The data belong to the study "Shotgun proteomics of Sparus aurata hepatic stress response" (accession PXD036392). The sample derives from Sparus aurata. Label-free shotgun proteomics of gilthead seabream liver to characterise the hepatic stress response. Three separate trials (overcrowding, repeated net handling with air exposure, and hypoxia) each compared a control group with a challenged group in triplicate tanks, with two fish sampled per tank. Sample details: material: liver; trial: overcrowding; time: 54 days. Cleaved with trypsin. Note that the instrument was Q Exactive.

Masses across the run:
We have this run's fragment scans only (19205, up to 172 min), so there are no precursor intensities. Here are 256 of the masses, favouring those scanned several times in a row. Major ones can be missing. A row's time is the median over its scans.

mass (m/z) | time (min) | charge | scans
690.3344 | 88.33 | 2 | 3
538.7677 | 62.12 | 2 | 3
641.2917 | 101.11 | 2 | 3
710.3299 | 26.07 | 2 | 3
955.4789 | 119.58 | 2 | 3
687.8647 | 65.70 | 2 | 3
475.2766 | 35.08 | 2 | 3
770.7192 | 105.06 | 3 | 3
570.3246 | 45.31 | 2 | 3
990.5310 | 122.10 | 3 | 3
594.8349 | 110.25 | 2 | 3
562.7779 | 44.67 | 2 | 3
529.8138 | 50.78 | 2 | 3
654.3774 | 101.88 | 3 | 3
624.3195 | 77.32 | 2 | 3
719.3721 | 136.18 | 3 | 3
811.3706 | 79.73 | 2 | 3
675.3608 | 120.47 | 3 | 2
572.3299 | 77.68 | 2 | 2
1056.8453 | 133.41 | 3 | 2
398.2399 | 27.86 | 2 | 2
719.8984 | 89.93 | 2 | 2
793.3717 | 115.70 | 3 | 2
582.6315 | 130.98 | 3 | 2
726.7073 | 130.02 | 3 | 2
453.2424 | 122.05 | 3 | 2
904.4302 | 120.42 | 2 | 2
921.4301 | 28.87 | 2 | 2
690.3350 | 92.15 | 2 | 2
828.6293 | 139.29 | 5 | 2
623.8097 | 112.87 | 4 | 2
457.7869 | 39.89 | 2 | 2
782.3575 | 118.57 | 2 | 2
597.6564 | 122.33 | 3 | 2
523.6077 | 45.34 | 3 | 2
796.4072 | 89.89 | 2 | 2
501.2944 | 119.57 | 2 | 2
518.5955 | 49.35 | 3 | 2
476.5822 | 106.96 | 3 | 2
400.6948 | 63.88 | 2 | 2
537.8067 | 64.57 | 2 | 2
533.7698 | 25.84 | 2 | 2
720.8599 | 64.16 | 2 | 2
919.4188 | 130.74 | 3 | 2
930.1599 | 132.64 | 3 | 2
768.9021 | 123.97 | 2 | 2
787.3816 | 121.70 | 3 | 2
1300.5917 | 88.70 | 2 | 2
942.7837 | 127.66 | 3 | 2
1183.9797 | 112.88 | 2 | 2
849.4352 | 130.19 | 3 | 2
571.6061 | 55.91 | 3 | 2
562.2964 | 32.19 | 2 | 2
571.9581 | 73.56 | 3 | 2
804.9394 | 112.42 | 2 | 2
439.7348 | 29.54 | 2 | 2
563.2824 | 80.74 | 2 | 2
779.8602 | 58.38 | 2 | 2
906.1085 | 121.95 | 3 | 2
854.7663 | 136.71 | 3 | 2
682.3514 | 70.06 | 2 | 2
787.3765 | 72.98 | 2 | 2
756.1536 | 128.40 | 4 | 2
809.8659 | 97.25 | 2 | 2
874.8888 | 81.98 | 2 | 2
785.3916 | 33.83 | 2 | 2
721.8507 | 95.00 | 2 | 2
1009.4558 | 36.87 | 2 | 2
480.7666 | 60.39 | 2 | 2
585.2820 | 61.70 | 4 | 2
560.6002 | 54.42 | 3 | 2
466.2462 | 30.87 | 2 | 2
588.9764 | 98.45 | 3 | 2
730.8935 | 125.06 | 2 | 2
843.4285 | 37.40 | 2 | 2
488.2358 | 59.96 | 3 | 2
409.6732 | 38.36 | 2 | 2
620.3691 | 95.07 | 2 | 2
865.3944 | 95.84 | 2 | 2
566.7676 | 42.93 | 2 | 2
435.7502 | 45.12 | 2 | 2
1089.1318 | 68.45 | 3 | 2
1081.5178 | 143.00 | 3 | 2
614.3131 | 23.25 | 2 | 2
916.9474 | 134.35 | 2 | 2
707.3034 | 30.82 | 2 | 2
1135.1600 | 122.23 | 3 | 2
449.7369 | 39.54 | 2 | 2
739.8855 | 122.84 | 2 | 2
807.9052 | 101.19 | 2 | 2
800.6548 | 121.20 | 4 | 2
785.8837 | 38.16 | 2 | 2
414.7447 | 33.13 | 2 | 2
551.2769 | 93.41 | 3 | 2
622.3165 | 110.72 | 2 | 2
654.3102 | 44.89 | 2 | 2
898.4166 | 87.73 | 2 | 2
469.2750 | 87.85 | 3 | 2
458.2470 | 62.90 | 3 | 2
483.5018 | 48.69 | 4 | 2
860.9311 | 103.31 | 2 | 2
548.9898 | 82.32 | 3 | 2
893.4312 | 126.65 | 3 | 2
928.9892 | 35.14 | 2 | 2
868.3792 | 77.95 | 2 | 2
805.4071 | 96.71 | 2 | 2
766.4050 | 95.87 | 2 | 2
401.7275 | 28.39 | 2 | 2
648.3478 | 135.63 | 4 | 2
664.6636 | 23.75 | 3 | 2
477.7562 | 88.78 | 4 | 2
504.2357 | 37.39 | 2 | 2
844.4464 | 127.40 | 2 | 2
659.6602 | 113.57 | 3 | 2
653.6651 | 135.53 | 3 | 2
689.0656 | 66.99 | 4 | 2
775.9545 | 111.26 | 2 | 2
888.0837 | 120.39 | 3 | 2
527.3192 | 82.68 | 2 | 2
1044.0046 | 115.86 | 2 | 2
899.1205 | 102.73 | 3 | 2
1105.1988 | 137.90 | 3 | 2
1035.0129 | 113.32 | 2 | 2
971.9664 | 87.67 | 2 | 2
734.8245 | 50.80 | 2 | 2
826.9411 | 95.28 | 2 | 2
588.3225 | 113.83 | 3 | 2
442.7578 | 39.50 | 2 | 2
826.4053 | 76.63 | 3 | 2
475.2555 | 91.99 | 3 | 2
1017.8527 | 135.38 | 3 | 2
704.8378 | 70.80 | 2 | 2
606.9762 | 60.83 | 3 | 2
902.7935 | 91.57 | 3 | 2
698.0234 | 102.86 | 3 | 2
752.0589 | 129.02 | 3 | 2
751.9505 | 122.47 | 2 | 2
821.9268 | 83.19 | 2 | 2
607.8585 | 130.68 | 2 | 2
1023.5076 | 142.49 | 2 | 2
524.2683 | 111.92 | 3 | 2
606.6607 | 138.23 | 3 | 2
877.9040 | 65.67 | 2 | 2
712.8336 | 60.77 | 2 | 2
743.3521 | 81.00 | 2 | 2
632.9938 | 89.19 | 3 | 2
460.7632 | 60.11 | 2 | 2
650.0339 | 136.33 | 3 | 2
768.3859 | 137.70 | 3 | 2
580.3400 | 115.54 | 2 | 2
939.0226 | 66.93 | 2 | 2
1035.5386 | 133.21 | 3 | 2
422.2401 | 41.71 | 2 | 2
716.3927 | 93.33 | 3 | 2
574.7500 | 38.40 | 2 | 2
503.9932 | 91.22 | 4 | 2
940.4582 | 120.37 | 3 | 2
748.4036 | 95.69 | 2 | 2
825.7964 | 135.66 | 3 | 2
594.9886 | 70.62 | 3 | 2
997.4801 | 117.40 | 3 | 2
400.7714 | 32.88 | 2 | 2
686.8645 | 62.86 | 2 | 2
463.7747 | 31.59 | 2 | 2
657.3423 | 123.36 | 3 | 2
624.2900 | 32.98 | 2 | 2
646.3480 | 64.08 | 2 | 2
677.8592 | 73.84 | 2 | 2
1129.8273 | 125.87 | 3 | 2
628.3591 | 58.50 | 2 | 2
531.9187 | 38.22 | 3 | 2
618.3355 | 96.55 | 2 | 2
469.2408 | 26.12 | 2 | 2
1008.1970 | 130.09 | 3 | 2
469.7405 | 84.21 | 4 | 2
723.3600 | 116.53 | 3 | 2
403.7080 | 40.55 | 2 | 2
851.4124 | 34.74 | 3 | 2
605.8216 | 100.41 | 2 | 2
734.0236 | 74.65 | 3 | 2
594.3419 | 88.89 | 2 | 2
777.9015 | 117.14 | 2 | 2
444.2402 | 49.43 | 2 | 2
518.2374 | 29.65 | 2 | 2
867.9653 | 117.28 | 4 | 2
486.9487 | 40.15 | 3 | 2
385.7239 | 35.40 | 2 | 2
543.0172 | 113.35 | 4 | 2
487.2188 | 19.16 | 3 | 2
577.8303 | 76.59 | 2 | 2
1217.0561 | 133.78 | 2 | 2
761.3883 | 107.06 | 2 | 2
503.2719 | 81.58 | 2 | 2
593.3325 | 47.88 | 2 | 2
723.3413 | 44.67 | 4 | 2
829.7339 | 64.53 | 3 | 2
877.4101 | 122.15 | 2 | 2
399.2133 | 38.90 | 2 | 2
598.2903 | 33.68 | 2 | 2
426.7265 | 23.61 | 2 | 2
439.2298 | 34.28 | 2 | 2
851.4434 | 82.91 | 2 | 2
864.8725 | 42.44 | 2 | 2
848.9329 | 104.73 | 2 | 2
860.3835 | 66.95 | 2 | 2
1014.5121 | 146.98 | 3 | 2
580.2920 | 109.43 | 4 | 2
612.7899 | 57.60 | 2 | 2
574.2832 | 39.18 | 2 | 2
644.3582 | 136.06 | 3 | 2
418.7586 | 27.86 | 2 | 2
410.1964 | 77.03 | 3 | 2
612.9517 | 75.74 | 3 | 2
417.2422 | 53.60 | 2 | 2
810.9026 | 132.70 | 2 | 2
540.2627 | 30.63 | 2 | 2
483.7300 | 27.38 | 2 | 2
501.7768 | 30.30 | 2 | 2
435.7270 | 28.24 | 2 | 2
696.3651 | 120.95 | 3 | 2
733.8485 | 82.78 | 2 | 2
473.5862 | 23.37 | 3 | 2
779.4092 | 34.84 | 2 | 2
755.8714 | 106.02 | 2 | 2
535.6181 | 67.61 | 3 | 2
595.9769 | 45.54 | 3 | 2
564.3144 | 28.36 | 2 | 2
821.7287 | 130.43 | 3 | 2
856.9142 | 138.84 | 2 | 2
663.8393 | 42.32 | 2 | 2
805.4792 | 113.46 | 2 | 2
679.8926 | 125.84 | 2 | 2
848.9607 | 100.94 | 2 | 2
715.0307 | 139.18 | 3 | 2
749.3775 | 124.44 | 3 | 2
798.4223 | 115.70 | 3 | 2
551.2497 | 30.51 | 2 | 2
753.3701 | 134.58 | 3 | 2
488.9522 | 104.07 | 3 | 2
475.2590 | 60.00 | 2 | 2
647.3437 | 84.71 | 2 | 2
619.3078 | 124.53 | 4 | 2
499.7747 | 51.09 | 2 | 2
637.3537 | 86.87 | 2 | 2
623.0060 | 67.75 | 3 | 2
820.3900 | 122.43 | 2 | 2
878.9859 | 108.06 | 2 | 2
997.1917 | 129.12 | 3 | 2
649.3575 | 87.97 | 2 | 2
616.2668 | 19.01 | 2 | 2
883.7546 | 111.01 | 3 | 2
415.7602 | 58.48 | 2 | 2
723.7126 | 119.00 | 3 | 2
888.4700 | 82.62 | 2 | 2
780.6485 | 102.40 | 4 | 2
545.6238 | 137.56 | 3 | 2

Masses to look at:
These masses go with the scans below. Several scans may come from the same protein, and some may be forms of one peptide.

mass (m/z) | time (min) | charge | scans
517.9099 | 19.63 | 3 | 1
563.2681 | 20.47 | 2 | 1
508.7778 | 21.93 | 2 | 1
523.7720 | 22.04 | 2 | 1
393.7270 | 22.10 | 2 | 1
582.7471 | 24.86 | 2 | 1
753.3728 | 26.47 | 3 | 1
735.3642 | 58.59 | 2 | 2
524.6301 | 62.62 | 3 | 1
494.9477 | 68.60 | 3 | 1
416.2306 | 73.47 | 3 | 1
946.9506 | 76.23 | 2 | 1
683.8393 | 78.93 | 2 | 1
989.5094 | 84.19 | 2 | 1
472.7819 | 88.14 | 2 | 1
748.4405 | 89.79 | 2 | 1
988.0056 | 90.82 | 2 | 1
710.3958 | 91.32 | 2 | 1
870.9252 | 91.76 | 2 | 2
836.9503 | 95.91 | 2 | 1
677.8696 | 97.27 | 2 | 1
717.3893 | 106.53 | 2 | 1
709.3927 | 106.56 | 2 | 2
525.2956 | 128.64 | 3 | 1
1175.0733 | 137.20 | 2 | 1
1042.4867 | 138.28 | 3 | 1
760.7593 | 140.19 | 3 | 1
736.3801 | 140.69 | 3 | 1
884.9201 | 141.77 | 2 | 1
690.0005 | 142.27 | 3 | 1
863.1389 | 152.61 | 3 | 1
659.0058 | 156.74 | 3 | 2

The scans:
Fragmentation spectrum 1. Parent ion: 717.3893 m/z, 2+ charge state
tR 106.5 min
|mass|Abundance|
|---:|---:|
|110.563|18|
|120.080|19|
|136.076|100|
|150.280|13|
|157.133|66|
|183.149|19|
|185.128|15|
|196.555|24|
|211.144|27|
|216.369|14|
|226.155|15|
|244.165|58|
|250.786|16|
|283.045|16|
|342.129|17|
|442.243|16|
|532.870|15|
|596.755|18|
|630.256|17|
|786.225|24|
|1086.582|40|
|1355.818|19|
Suggested sequence: ALYPIIM[Oxidation]GSEVPK
Reliability: good, 90%
Other candidates: none close
Protein: glutathione transferase (gstt1a, A0A671X715)
Peak identities: 136.076 is imm Y; 157.133 is a2; 183.149 is internal PI-CO; 185.128 is b2; 211.144 is internal PI; 226.155 is y2-H2O; 244.165 is y2; 1086.582 is y10

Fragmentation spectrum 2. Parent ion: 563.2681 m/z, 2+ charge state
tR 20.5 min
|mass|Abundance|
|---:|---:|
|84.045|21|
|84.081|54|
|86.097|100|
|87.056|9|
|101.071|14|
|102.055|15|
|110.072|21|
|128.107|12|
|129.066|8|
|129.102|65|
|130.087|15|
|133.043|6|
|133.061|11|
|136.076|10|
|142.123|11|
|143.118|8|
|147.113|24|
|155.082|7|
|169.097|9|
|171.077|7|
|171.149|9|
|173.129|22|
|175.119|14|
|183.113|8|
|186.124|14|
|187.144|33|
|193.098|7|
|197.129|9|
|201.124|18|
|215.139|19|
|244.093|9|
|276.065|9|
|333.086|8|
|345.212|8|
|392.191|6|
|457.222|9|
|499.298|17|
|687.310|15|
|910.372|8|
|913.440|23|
Suggested sequence: not identified

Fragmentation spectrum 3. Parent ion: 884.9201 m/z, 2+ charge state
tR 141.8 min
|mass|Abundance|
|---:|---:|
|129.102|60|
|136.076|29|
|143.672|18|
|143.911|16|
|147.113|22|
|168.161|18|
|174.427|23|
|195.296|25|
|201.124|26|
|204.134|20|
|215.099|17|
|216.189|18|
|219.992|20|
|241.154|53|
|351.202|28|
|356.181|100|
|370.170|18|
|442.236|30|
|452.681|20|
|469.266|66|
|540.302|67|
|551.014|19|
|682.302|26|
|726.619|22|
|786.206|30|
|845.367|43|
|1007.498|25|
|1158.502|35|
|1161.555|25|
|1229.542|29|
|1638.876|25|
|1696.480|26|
Suggested sequence: [Formyl]-LVDLAAGQQYSEDFGK
Reliability: good, 90%
Other candidates: none close
Protein: glutathione transferase (gstt1a, A0A671X715)
Peak identities: 129.102 is y1-H2O; 136.076 is imm Y; 147.113 is y1; 204.134 is y2; 241.154 is b2; 351.202 is y3; 356.181 is b3; 469.266 is b4; 540.302 is b5; 682.302 is y6; 845.367 is y7; 1158.502 is y10; 1229.542 is y11

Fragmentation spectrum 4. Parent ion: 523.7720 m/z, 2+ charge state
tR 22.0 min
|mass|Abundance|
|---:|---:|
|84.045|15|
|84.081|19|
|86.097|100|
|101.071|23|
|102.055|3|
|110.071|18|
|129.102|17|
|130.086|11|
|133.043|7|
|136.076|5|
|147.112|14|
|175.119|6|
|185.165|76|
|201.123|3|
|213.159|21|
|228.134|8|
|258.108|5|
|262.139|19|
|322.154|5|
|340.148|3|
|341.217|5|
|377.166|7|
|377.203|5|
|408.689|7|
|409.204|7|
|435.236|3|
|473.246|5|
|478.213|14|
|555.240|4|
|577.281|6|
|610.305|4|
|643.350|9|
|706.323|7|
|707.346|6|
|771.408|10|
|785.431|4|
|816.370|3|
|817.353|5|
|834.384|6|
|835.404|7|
Suggested sequence: IVQEVTDDK
Reliability: firm, 99%
Other candidates: none close
Protein: Guanosine-3',5'-bis(diphosphate) 3'-pyrophosphohydrolase MESH1 (HDDC3, A0A671U510)
Peak identities: 84.045 is imm E-H2O; 84.081 is imm K-NH3; 86.097 is imm L/I; 101.071 is imm Q; 102.055 is imm E; 129.102 is y1-H2O; 130.086 is y1-NH3; 147.112 is y1; 185.165 is a2; 201.123 is internal VT; 213.159 is b2; 228.134 is internal VQ; 258.108 is internal QE; 262.139 is y2; 341.217 is b3; 377.166 is y3; 408.689 is y7-H2O 2+; 478.213 is y4; 577.281 is y5; 706.323 is y6; 816.370 is y7-H2O; 817.353 is y7-NH3; 834.384 is y7

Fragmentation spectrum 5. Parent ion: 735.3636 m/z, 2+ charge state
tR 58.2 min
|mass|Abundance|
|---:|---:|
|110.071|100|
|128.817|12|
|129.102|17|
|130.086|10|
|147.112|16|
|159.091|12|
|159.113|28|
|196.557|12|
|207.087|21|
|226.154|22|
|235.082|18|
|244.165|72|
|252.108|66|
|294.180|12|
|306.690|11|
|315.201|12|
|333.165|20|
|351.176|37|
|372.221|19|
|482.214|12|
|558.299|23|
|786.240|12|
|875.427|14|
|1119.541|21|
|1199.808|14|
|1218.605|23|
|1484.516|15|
Suggested sequence: HNVMISTEWGAPK
Reliability: firm, 99%
Other candidates: none close
Protein: Methanethiol oxidase (SELENBP1, A0A671U4Y0)
Peak identities: 110.071 is imm H; 129.102 is y1-H2O; 130.086 is y1-NH3; 147.112 is y1; 159.091 is imm W; 226.154 is y2-H2O; 235.082 is b2-NH3; 244.165 is y2; 252.108 is b2; 315.201 is y3; 333.165 is b3-H2O; 351.176 is b3; 372.221 is y4; 482.214 is b4; 558.299 is y5; 875.427 is y8; 1119.541 is y10; 1218.605 is y11

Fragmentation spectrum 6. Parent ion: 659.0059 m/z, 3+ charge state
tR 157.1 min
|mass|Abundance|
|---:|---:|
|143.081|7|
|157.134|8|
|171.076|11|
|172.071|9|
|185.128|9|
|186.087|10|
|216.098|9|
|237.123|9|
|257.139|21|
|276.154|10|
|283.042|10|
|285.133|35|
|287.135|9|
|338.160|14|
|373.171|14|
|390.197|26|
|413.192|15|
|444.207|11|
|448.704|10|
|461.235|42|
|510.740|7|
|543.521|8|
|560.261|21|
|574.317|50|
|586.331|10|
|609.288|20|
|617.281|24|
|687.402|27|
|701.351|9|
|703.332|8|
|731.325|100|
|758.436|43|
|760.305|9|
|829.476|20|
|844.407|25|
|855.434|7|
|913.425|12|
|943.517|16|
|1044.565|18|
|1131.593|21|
Suggested sequence: HFAGFGNISTNAAIIANEK
Reliability: firm, 99%
Other candidates: none close
Protein: Ba1 globin, like (HBE1, A0A671UR14)
Peak identities: 143.081 is internal AA; 157.134 is internal AI-CO; 172.071 is internal GN; 185.128 is internal AI; 186.087 is internal NA; 216.098 is internal TN; 257.139 is a2; 276.154 is y2; 285.133 is b2; 287.135 is internal TNA; 338.160 is b3-H2O; 373.171 is y3-NH3; 390.197 is y3; 413.192 is b4; 444.207 is y4-NH3; 461.235 is y4; 560.261 is b5; 574.317 is y5; 609.288 is b12 2+; 617.281 is b6; 687.402 is y6; 701.351 is b14 2+; 703.332 is a7; 731.325 is b7; 758.436 is y7; 829.476 is y8; 844.407 is b8; 913.425 is b9-H2O; 943.517 is y9; 1044.565 is y10; 1131.593 is y11

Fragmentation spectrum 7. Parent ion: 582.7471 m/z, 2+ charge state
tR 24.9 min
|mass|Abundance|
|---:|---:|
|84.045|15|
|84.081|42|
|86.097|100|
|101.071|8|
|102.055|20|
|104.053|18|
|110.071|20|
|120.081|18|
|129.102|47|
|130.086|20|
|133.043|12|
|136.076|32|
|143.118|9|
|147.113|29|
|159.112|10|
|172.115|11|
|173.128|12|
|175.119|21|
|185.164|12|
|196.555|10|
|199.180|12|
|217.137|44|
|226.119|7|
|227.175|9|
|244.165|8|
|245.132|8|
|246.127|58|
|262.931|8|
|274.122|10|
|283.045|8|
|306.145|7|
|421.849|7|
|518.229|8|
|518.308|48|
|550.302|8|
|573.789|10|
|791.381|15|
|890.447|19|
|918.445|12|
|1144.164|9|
Suggested sequence: unidentified

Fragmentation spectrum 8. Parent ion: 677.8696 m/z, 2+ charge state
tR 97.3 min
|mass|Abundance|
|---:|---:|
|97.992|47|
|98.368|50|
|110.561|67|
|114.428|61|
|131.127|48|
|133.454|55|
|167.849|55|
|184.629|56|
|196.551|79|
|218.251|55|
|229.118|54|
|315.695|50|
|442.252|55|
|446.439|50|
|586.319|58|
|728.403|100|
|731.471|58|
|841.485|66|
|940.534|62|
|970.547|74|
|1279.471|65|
Suggested sequence: IDVGEIGPQALSR
Reliability: good, 90%
Other candidates: none close
Protein: Ba1 globin, like (HBE1, A0A671UR14)
Peak identities: 229.118 is b2; 728.403 is y7; 841.485 is y8; 970.547 is y9

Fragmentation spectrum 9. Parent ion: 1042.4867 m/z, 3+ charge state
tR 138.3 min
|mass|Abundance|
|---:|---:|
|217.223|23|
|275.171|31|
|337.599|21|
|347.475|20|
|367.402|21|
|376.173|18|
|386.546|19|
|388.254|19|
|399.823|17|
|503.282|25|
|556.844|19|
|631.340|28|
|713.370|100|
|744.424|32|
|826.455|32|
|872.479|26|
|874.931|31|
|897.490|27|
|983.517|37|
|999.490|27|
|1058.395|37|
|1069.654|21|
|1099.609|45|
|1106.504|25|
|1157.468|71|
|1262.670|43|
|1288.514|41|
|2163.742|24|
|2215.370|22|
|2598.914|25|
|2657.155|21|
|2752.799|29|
Suggested sequence: QPGMFHFDDVMQAGSSQYVQQLQDLQK
Reliability: good, 90%
Other candidates: none close
Protein: Medium-chain acyl-CoA ligase ACSF2, mitochondrial (ACSF2, A0A671YHJ5)
Peak identities: 275.171 is y2; 388.254 is y3; 503.282 is y4; 631.340 is y5; 744.424 is y6; 872.479 is y7; 983.517 is y8-NH3; 1058.395 is b9-NH3; 1099.609 is y9; 1157.468 is b10-NH3; 1262.670 is y10; 1288.514 is b11-NH3

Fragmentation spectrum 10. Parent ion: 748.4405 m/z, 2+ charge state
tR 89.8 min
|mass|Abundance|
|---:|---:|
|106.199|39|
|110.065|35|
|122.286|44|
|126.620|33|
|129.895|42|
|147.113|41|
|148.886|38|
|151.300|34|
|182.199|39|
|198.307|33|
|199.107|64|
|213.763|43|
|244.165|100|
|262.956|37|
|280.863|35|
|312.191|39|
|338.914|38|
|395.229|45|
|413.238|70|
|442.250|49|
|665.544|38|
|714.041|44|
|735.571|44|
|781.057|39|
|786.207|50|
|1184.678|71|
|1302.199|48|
Suggested sequence: TPITTVVGSPISVPK
Reliability: good, 90%
Other candidates: none close
Protein: Acyltransferase (mogat3b, A0A671WC49)
Peak identities: 147.113 is y1; 199.107 is b2; 244.165 is y2; 312.191 is b3; 395.229 is b4-H2O; 413.238 is b4; 1184.678 is y12

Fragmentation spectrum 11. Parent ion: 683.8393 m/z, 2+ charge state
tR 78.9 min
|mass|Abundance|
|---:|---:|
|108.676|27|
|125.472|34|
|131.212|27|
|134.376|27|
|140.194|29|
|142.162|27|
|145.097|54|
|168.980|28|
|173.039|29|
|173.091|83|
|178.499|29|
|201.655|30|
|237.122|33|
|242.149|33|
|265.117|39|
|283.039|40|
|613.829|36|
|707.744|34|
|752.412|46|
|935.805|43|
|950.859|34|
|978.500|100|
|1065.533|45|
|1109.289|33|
Suggested sequence: TAESPEAMVYLR
Reliability: good, 90%
Other candidates: none close
Protein: Vitellogenin domain-containing protein (apobb.1, A0A671W882)
Peak identities: 145.097 is a2; 173.091 is b2; 752.412 is y6; 978.500 is y8; 1065.533 is y9

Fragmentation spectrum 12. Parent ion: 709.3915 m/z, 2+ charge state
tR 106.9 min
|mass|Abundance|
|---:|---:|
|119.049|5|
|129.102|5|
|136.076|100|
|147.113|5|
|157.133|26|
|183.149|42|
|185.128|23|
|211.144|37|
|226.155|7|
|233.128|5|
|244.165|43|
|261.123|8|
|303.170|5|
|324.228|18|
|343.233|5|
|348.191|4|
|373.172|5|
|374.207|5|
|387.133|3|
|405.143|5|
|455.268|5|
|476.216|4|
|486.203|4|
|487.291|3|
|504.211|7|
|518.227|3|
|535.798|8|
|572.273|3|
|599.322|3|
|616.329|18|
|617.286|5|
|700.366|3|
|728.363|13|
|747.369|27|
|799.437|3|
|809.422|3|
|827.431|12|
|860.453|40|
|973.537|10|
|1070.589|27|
Relative to scan 1, this peptide measures about 16.00 Da lighter. Recurring here: that scan's b2 and y2. Shifted by that mass: that scan's y10 to 1070.589.
Suggested sequence: ALYPIIMGSEVPK
Reliability: firm, 99%
Other candidates: none close
Protein: glutathione transferase (gstt1a, A0A671X715)
Peak identities: 129.102 is y1-H2O; 136.076 is imm Y; 147.113 is y1; 157.133 is a2; 183.149 is internal PI-CO; 185.128 is b2; 211.144 is internal PI; 226.155 is y2-H2O; 233.128 is internal YP-CO; 244.165 is y2; 261.123 is internal YP; 324.228 is internal PII; 343.233 is y3; 348.191 is b3; 373.172 is internal GSEV; 374.207 is internal LYP; 405.143 is internal MGSE; 455.268 is internal PIIM; 487.291 is internal LYPI; 535.798 is y10 2+; 599.322 is internal PIIMGS; 616.329 is y6; 747.369 is y7; 860.453 is y8; 973.537 is y9; 1070.589 is y10

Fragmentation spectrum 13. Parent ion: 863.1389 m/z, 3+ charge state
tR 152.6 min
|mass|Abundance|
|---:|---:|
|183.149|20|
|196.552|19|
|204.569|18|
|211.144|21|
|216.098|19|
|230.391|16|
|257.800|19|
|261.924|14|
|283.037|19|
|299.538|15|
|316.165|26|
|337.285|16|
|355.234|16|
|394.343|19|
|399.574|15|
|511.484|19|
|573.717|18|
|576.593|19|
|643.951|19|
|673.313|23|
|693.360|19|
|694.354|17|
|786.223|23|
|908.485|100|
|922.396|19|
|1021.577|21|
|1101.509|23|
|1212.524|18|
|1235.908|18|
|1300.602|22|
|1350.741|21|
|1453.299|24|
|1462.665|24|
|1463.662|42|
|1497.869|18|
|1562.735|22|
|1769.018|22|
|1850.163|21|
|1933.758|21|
Suggested sequence: NTESQIIQLPLIESLPAFLEGFK
Reliability: tentative, 60%
Other candidates: none close
Protein: Vitellogenin domain-containing protein (apobb.1, A0A671W882), if the peptide is right
Peak identities: 216.098 is b2; 316.165 is internal PAF; 355.234 is internal QII; 673.313 is b6; 908.485 is y8; 1021.577 is y9

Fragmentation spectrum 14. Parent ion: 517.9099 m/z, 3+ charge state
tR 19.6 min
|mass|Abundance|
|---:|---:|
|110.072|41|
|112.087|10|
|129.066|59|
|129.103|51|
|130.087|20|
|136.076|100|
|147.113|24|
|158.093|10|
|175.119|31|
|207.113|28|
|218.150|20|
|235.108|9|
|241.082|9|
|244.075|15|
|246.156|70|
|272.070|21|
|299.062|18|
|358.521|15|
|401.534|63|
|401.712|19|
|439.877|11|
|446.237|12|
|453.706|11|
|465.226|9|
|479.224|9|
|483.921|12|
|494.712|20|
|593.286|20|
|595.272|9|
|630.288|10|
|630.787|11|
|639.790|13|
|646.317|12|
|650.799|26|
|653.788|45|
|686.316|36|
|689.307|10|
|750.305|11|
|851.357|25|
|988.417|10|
Suggested sequence: YADERDRAEAEAR
Reliability: firm, 99%
Other candidates: none close
Protein: Myosin, heavy chain 11a, smooth muscle (MYH11, A0A671WGG3)
Peak identities: 112.087 is imm R-NH3; 136.076 is imm Y; 158.093 is y1-NH3; 175.119 is y1; 207.113 is a2; 235.108 is b2; 246.156 is y2; 401.534 is y10 3+; 401.712 is y7 2+; 439.877 is y11 3+; 446.237 is y4; 453.706 is b7 2+; 593.286 is y10-NH3 2+; 646.317 is y6; 650.799 is y11-NH3 2+; 653.788 is b11 2+; 686.316 is y12-NH3 2+; 689.307 is b12 2+; 750.305 is b6

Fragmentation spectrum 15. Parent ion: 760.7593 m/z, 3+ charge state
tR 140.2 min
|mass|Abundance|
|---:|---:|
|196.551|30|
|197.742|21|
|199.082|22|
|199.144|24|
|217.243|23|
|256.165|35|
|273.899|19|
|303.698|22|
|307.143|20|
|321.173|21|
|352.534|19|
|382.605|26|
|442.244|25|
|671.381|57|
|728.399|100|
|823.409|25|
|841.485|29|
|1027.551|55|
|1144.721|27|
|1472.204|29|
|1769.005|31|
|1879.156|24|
Suggested sequence: AAIVSLWGKIDVGEIGPQALSR
Reliability: tentative, 60%
Other candidates: none close
Protein: Ba1 globin, like (HBE1, A0A671UR14), if the peptide is right
Peak identities: 256.165 is b3; 671.381 is y6; 728.399 is y7; 841.485 is y8; 1027.551 is y10

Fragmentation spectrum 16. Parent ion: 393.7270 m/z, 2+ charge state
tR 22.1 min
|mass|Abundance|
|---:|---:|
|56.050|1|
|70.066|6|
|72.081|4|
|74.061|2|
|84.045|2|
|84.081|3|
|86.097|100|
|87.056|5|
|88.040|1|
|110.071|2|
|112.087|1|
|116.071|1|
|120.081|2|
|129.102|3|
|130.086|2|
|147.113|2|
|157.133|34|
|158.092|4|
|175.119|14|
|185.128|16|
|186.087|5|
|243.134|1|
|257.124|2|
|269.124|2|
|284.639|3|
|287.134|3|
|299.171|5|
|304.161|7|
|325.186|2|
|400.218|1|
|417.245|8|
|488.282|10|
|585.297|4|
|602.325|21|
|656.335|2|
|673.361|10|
Suggested sequence: LANAIER
Reliability: firm, 99%
Other candidates: none close
Protein: aldehyde dehydrogenase (NAD(+)) (ALDH2, A0A671XID6)
Peak identities: 84.045 is imm E-H2O; 86.097 is imm L/I; 87.056 is imm N; 112.087 is imm R-NH3; 157.133 is a2; 158.092 is y1-NH3; 175.119 is y1; 185.128 is b2; 186.087 is internal AN; 243.134 is internal IE; 257.124 is internal ANA; 287.134 is y2-NH3; 299.171 is b3; 304.161 is y2; 400.218 is y3-NH3; 417.245 is y3; 488.282 is y4; 585.297 is y5-NH3; 602.325 is y5; 656.335 is y6-NH3; 673.361 is y6

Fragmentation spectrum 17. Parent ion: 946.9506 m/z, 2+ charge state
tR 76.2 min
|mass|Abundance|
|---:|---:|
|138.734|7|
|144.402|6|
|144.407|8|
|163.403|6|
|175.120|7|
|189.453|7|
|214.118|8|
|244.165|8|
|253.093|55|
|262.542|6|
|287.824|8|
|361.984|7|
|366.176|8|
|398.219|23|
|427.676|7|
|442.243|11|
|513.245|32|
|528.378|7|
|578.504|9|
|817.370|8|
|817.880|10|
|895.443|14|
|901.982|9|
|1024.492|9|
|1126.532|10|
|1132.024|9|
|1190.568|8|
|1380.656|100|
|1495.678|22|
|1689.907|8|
Suggested sequence: FLHDPSATEGYVGC[Carbamidomethyl]ALR
Reliability: good, 90%
Other candidates: none close
Protein: Methanethiol oxidase (SELENBP1, A0A671U4Y0)
Peak identities: 175.120 is y1; 253.093 is internal HD; 366.176 is internal LHD; 398.219 is b3; 513.245 is b4; 895.443 is y8; 1024.492 is y9; 1380.656 is y13; 1495.678 is y14

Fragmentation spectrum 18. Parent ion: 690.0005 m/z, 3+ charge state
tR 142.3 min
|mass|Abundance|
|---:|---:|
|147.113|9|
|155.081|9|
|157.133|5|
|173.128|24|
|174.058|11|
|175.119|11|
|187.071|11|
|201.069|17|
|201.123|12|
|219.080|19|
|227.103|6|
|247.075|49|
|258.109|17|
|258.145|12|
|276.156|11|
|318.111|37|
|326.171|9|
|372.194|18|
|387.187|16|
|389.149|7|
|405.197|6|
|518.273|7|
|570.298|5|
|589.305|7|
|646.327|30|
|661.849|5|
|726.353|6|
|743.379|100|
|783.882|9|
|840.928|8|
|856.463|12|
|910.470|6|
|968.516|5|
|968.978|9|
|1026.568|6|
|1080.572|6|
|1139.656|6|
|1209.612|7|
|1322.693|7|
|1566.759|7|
Suggested sequence: no reliable match

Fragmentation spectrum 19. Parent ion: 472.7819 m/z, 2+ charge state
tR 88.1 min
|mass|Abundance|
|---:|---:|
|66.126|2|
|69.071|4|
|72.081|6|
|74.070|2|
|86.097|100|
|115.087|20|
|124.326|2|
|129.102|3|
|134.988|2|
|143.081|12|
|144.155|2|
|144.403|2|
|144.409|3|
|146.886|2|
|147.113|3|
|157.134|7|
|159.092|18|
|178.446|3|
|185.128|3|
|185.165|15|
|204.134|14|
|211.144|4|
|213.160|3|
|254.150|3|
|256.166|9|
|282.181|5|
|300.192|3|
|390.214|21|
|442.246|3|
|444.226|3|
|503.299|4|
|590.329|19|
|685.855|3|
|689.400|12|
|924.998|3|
Suggested sequence: AAIVSLWGK
Reliability: firm, 99%
Other candidates: none close
Protein: Ba1 globin, like (HBE1, A0A671UR14)
Peak identities: 72.081 is imm V; 86.097 is imm L/I; 115.087 is a2; 129.102 is y1-H2O; 143.081 is b2; 147.113 is y1; 157.134 is internal AI-CO; 159.092 is imm W; 185.128 is internal AI; 185.165 is internal IV-CO; 204.134 is y2; 213.160 is internal IV; 256.166 is b3; 282.181 is internal IVS-H2O; 300.192 is internal IVS; 390.214 is y3; 444.226 is internal SLWG; 503.299 is y4; 590.329 is y5; 689.400 is y6

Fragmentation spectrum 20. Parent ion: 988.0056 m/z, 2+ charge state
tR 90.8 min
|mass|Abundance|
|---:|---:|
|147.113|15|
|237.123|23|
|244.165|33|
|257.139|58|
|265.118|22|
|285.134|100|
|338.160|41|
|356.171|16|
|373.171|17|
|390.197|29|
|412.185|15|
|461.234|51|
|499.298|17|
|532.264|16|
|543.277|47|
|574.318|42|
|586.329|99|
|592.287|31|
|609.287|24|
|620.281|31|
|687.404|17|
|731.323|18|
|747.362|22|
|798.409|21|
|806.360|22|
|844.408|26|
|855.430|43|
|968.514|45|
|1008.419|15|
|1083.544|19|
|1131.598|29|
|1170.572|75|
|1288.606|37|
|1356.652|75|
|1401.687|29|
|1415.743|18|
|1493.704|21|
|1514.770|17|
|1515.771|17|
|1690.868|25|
The same neutral mass as scan 6, in a different charge state, but 66 min earlier. Recurring here: that scan's b7, b8, b12 2+, y3, y4, y5, y6 and y11.
Suggested sequence: HFAGFGNISTNAAIIANEK
Reliability: firm, 99%
Other candidates: none close
Protein: Ba1 globin, like (HBE1, A0A671UR14)
Peak identities: 147.113 is y1; 257.139 is a2; 285.134 is b2; 338.160 is b3-H2O; 356.171 is b3; 373.171 is y3-NH3; 390.197 is y3; 461.234 is y4; 574.318 is y5; 609.287 is b12 2+; 687.404 is y6; 731.323 is b7; 844.408 is b8; 1131.598 is y11; 1288.606 is b13; 1401.687 is b14; 1415.743 is y14; 1514.770 is b15; 1515.771 is b15 iso1; 1690.868 is y17
Likely interfering peptide: TYFAHWSDLGPDSPQVR [z=2] - 265.118 is b2; 412.185 is b3; 499.298 is y4; 586.329 is y5; 620.281 is b5; 798.409 is y7; 806.360 is b6; 855.430 is y8; 968.514 is y9; 1008.419 is b8; 1083.544 is y10; 1170.572 is y11; 1356.652 is y12; 1493.704 is y13

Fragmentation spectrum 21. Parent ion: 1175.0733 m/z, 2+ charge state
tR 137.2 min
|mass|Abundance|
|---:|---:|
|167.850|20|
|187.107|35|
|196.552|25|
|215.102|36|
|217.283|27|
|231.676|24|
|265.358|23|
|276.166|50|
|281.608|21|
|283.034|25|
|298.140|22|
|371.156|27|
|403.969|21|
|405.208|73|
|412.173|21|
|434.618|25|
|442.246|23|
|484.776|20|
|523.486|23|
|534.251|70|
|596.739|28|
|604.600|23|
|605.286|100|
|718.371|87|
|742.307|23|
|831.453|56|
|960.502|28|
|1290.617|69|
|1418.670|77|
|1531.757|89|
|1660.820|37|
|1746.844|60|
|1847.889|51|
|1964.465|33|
Suggested sequence: DVSSLTSQLQDSQELLAEETR
Reliability: firm, 99%
Other candidates: none close
Protein: Myosin, heavy chain 11a, smooth muscle (MYH11, A0A671WGG3)
Peak identities: 187.107 is a2; 215.102 is b2; 276.166 is y2; 371.156 is b4-H2O; 405.208 is y3; 534.251 is y4; 605.286 is y5; 718.371 is y6; 831.453 is y7; 960.502 is y8; 1290.617 is y11; 1418.670 is y12; 1531.757 is y13; 1746.844 is y15; 1847.889 is y16

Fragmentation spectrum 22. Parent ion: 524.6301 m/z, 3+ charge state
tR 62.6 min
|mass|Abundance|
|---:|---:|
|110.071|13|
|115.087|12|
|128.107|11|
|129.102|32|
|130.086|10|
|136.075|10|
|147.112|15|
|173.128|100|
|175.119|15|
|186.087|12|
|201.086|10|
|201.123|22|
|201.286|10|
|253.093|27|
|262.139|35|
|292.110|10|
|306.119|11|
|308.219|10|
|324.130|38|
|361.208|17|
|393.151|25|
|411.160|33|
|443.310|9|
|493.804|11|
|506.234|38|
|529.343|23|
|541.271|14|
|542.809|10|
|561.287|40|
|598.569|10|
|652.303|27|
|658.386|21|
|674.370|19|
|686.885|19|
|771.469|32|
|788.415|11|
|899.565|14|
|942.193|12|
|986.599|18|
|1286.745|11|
Suggested sequence: SLEAANSKLEIQIR
Reliability: firm, 99%
Other candidates: none close
Protein: Keratin 15 (krt94, A0A671TYG4) (or a close relative)
Peak identities: 173.128 is a2; 175.119 is y1; 201.123 is b2; 493.804 is y8 2+; 529.343 is y4; 658.386 is y5; 771.469 is y6; 899.565 is y7; 986.599 is y8
Likely interfering peptide: DHASIQMNIAEVDK [z=3] - 147.112 is y1; 253.093 is b2; 262.139 is y2; 324.130 is b3; 361.208 is y3; 411.160 is b4; 561.287 is y5; 652.303 is b6; 674.370 is y6; 788.415 is y7

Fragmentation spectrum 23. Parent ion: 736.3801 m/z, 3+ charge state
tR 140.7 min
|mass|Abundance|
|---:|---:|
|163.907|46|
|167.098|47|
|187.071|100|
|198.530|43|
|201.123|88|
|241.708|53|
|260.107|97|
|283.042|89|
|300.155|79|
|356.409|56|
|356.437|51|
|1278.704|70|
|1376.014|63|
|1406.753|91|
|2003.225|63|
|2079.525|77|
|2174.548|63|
Suggested sequence: ADLEMQIEGLQDELAYLKK
Reliability: tentative, 60%
Other candidates: none close
Protein: Keratin 15 (krt94, A0A671TYG4) (or a close relative), if the peptide is right
Peak identities: 187.071 is b2; 300.155 is b3; 1406.753 is y12

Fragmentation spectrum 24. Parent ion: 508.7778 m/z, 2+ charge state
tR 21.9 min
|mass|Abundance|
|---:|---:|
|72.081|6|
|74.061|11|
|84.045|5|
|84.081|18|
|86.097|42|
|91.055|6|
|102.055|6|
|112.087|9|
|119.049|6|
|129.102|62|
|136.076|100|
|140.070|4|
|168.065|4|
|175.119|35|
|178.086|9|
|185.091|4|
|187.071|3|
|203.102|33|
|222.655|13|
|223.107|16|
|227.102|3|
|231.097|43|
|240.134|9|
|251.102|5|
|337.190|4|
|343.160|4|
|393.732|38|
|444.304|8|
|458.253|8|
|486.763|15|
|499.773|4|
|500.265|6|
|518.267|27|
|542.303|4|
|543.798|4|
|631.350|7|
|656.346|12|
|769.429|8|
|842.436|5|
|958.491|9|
Suggested sequence: TEINDLRR
Reliability: firm, 99%
Other candidates: none close
Protein: Keratin 15 (krt94, A0A671TYG4) (or a close relative)
Peak identities: 74.061 is a1; 84.045 is imm E-H2O; 86.097 is imm L/I; 102.055 is imm E; 112.087 is imm R-NH3; 175.119 is y1; 203.102 is a2; 231.097 is b2; 337.190 is y5 2+; 343.160 is internal IND; 393.732 is y6 2+; 444.304 is y3; 458.253 is y7 2+; 499.773 is prec-H2O 2+; 500.265 is prec-NH3 2+; 542.303 is y4-NH3; 656.346 is y5-NH3; 769.429 is y6-NH3; 842.436 is b7

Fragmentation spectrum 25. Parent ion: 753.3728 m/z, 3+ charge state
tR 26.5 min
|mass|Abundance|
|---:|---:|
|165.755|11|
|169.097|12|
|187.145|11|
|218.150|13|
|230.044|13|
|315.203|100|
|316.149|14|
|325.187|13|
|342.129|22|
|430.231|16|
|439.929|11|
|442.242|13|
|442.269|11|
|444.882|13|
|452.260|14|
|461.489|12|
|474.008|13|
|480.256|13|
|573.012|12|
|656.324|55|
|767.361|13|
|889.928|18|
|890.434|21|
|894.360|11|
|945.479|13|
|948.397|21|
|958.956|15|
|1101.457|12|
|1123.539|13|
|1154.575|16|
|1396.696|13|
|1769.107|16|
Suggested sequence: LTQHPRPDVETAEQPEDPAK
Reliability: good, 90%
Other candidates: none close
Protein: Putative zinc finger protein 66 (znf576.2, A0A671XIS4)
Peak identities: 169.097 is internal PA; 187.145 is a2; 218.150 is y2; 315.203 is y3; 325.187 is b3-H2O; 342.129 is internal PED; 430.231 is y4; 452.260 is a4; 480.256 is b4; 656.324 is y6; 767.361 is y7-NH3; 889.928 is y16 2+; 890.434 is y16 2+ iso1

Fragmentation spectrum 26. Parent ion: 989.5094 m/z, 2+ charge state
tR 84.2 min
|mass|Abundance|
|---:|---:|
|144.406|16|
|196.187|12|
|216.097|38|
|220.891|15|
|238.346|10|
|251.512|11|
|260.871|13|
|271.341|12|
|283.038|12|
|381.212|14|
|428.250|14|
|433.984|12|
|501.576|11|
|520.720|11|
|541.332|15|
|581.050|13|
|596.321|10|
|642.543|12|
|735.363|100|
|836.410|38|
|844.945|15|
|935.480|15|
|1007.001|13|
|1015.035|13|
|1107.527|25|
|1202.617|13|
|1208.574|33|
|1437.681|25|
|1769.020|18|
Suggested sequence: VLSQLTQTGDVTPEQFSK
Reliability: good, 90%
Other candidates: none close
Protein: Glucosamine 6-phosphate N-acetyltransferase (GNPNAT1, A0A671VEH9)
Peak identities: 216.097 is internal SQ; 381.212 is y3; 428.250 is b4; 541.332 is b5; 735.363 is y6; 836.410 is y7; 935.480 is y8; 1107.527 is y10; 1208.574 is y11; 1437.681 is y13

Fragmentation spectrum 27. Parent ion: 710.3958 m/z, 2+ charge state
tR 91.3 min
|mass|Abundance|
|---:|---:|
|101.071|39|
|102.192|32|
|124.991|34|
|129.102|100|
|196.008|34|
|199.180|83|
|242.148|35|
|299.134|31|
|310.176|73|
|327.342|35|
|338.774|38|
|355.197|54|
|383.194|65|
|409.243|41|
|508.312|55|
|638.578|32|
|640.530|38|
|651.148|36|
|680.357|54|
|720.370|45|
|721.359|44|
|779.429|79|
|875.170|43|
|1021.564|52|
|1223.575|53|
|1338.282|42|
Suggested sequence: QTGILQVGDVVYK
Reliability: good, 90%
Other candidates: none close
Protein: Mitochondrial amidoxime reducing component 1 (marc1, A0A671WUN7)
Peak identities: 101.071 is a1; 129.102 is y1-H2O; 310.176 is y2; 383.194 is b4-NH3; 409.243 is y3; 508.312 is y4; 680.357 is y6; 779.429 is y7

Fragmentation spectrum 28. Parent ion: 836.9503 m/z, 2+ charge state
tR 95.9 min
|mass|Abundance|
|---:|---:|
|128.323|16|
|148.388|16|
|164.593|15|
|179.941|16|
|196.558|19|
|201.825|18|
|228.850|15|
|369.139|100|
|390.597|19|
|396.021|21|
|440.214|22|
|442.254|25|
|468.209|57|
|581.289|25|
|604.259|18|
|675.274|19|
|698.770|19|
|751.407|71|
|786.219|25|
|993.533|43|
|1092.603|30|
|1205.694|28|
Suggested sequence: [Gln->pyro-Glu]-QEQVLVLEPQHELK
Reliability: good, 90%
Other candidates: none close
Protein: VAMP associated protein B and C (VAPB, A0A671VWK3)
Peak identities: 369.139 is b3; 440.214 is a4; 468.209 is b4; 581.289 is b5; 751.407 is y6; 993.533 is y8; 1092.603 is y9; 1205.694 is y10

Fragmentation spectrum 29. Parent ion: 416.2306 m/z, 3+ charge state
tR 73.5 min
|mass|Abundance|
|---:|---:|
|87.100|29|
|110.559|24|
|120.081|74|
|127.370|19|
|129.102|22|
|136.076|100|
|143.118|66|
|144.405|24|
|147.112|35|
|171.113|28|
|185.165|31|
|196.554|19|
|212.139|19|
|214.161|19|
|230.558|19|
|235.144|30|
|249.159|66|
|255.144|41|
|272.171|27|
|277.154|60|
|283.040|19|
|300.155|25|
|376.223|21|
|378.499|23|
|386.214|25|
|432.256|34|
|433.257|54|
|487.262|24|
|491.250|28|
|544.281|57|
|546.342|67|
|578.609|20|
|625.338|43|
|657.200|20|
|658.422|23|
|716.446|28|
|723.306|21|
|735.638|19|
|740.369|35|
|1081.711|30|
Suggested sequence: IYVIDVGTNPR
Reliability: firm, 99%
Other candidates: none close
Protein: Methanethiol oxidase (SELENBP1, A0A671U4Y0)
Peak identities: 136.076 is imm Y; 249.159 is a2; 255.144 is y2-NH3; 272.171 is y2; 277.154 is b2; 376.223 is b3; 386.214 is y3; 487.262 is y4; 491.250 is internal YVID; 544.281 is y5; 625.338 is y6-H2O; 740.369 is y7-H2O

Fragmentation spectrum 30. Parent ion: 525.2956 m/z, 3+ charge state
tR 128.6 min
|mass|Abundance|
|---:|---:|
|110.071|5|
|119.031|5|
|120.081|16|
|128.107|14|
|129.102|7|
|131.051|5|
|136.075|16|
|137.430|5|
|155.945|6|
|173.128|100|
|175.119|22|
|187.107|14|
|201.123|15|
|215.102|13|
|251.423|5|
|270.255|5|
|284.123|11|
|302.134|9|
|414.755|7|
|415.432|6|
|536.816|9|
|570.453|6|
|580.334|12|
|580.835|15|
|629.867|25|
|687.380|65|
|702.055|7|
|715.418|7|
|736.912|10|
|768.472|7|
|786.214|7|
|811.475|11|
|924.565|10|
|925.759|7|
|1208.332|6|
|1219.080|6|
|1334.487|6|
Suggested sequence: TVDVSMILAEAIRR
Reliability: firm, 99%
Other candidates: none close
Protein: Phosphoribosyl pyrophosphate synthetase associated protein 1 (PRPSAP1, A0A671YLQ3)
Peak identities: 173.128 is a2; 175.119 is y1; 187.107 is internal VS; 201.123 is b2; 215.102 is internal VD; 284.123 is internal DVS-H2O; 302.134 is internal DVS; 414.755 is y7 2+; 536.816 is y9 2+; 580.334 is y10 2+; 580.835 is y10 2+ iso1; 629.867 is y11 2+; 687.380 is y12 2+; 715.418 is y6; 736.912 is y13 2+; 811.475 is y7-NH3; 924.565 is y8-NH3

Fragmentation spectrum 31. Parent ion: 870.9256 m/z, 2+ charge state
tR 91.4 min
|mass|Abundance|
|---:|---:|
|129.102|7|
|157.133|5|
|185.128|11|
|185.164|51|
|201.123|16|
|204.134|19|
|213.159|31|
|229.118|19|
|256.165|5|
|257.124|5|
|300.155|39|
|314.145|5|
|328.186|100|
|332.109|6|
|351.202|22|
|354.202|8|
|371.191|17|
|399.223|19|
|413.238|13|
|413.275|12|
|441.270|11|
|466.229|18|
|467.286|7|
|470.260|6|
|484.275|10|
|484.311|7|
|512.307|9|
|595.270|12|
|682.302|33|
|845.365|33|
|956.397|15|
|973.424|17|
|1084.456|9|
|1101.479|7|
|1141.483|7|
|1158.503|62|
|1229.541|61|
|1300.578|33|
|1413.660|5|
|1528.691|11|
Against scan 3, the neutral mass is about 27.99 Da lighter. The peaks in common include scan 3's y2, y3, y6, y7, y10 and y11. Moved by the same mass: scan 3's b2 to 213.159, b3 to 328.186, b4 to 441.270, b5 to 512.307.
Suggested sequence: LVDLAAGQQYSEDFGK
Reliability: firm, 99%
Other candidates: none close
Protein: glutathione transferase (gstt1a, A0A671X715)
Peak identities: 129.102 is y1-H2O; 157.133 is internal LA-CO; 185.128 is internal LA; 185.164 is a2; 201.123 is internal DL-CO; 204.134 is y2; 213.159 is b2; 229.118 is internal DL; 256.165 is internal LAA; 257.124 is internal QQ; 300.155 is internal DLA; 314.145 is internal GQQ; 328.186 is b3; 332.109 is internal SED; 351.202 is y3; 371.191 is internal DLAA; 399.223 is internal VDLA; 413.275 is a4; 441.270 is b4; 466.229 is y4; 484.311 is a5; 512.307 is b5; 595.270 is y5; 682.302 is y6; 845.365 is y7; 956.397 is y8-NH3; 973.424 is y8; 1084.456 is y9-NH3; 1101.479 is y9; 1141.483 is y10-NH3; 1158.503 is y10; 1229.541 is y11; 1300.578 is y12; 1413.660 is y13; 1528.691 is y14

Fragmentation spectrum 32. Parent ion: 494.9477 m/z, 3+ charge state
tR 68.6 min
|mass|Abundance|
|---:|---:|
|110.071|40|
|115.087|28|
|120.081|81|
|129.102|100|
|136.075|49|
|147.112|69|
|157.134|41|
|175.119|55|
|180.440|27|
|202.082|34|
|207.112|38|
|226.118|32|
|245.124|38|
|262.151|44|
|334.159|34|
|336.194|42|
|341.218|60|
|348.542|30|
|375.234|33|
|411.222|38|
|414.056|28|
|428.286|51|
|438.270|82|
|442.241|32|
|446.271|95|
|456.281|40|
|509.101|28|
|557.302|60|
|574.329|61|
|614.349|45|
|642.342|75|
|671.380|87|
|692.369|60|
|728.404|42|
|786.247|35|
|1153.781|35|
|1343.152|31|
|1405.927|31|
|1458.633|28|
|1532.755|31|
Suggested sequence: KIDVGEIGPQALSR
Reliability: firm, 99%
Other candidates: none close
Protein: Ba1 globin, like (HBE1, A0A671UR14)
Peak identities: 175.119 is y1; 245.124 is y2-NH3; 262.151 is y2; 336.194 is y6 2+; 375.234 is y3; 428.286 is a4; 438.270 is b4-H2O; 446.271 is y4; 456.281 is b4; 557.302 is y5-NH3; 574.329 is y5; 614.349 is a6; 642.342 is b6; 671.380 is y6; 728.404 is y7

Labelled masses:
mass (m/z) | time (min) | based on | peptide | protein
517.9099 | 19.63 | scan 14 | YADERDRAEAEAR | MYH11
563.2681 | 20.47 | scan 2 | unlabelled | -
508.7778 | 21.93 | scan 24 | TEINDLRR | krt94 (or a close relative)
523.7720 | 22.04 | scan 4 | IVQEVTDDK | HDDC3
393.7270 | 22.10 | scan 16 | LANAIER | ALDH2
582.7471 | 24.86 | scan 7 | unlabelled | -
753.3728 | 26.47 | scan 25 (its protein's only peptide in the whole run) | LTQHPRPDVETAEQPEDPAK | znf576.2 (rests on one peptide)
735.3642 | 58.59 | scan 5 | HNVMISTEWGAPK | SELENBP1
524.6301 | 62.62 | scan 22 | SLEAANSKLEIQIR | krt94 (or a close relative)
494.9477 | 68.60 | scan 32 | KIDVGEIGPQALSR | HBE1
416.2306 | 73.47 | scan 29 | IYVIDVGTNPR | SELENBP1
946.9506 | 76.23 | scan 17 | FLHDPSATEGYVGC[Carbamidomethyl]ALR | SELENBP1
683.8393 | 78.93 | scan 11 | TAESPEAMVYLR | apobb.1
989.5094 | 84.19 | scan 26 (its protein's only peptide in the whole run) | VLSQLTQTGDVTPEQFSK | GNPNAT1 (rests on one peptide)
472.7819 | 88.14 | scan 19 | AAIVSLWGK | HBE1
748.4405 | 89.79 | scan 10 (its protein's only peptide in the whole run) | TPITTVVGSPISVPK | mogat3b (rests on one peptide)
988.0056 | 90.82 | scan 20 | HFAGFGNISTNAAIIANEK | HBE1
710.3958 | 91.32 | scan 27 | QTGILQVGDVVYK | marc1
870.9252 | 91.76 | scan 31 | LVDLAAGQQYSEDFGK | gstt1a
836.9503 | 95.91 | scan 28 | [Gln->pyro-Glu]-QEQVLVLEPQHELK | VAPB
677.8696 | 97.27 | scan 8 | IDVGEIGPQALSR | HBE1
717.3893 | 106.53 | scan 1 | ALYPIIM[Oxidation]GSEVPK | gstt1a
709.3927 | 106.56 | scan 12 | ALYPIIMGSEVPK | gstt1a
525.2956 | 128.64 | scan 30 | TVDVSMILAEAIRR | PRPSAP1
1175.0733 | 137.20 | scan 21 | DVSSLTSQLQDSQELLAEETR | MYH11
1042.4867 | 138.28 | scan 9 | QPGMFHFDDVMQAGSSQYVQQLQDLQK | ACSF2
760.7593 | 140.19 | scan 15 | AAIVSLWGKIDVGEIGPQALSR (uncertain) | HBE1, if the peptide is right
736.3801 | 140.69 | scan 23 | ADLEMQIEGLQDELAYLKK (uncertain) | krt94 (or a close relative), if the peptide is right
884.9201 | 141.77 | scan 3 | [Formyl]-LVDLAAGQQYSEDFGK | gstt1a
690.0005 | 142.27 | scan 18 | unlabelled | -
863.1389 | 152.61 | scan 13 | NTESQIIQLPLIESLPAFLEGFK (uncertain) | apobb.1, if the peptide is right
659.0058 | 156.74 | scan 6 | HFAGFGNISTNAAIIANEK | HBE1

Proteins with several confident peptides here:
- Scans 1, 3, 12 and 31: 2 peptides of glutathione transferase (gstt1a, A0A671X715). These scans cover residues 70-85 and 158-170 of its 282 residues.
- Scans 5, 17 and 29: 3 peptides of Methanethiol oxidase (SELENBP1, A0A671U4Y0). These scans cover residues 104-114, 196-208 and 256-272 of its 460 residues.
- Scans 6, 8, 19, 20 and 32: 4 peptides of Ba1 globin, like (HBE1, A0A671UR14). These scans cover residues 34-55 and 66-84 of its 172 residues. Scan 15 may belong here too.
- Scans 14 and 21: 2 peptides of Myosin, heavy chain 11a, smooth muscle (MYH11, A0A671WGG3). These scans cover residues 1316-1336 and 1474-1486 of its 1943 residues.
- Scans 22 and 24: 2 peptides of Keratin 15 (krt94, A0A671TYG4). These scans cover residues 106-119 and 300-307 of its 416 residues. Scan 23 may belong here too.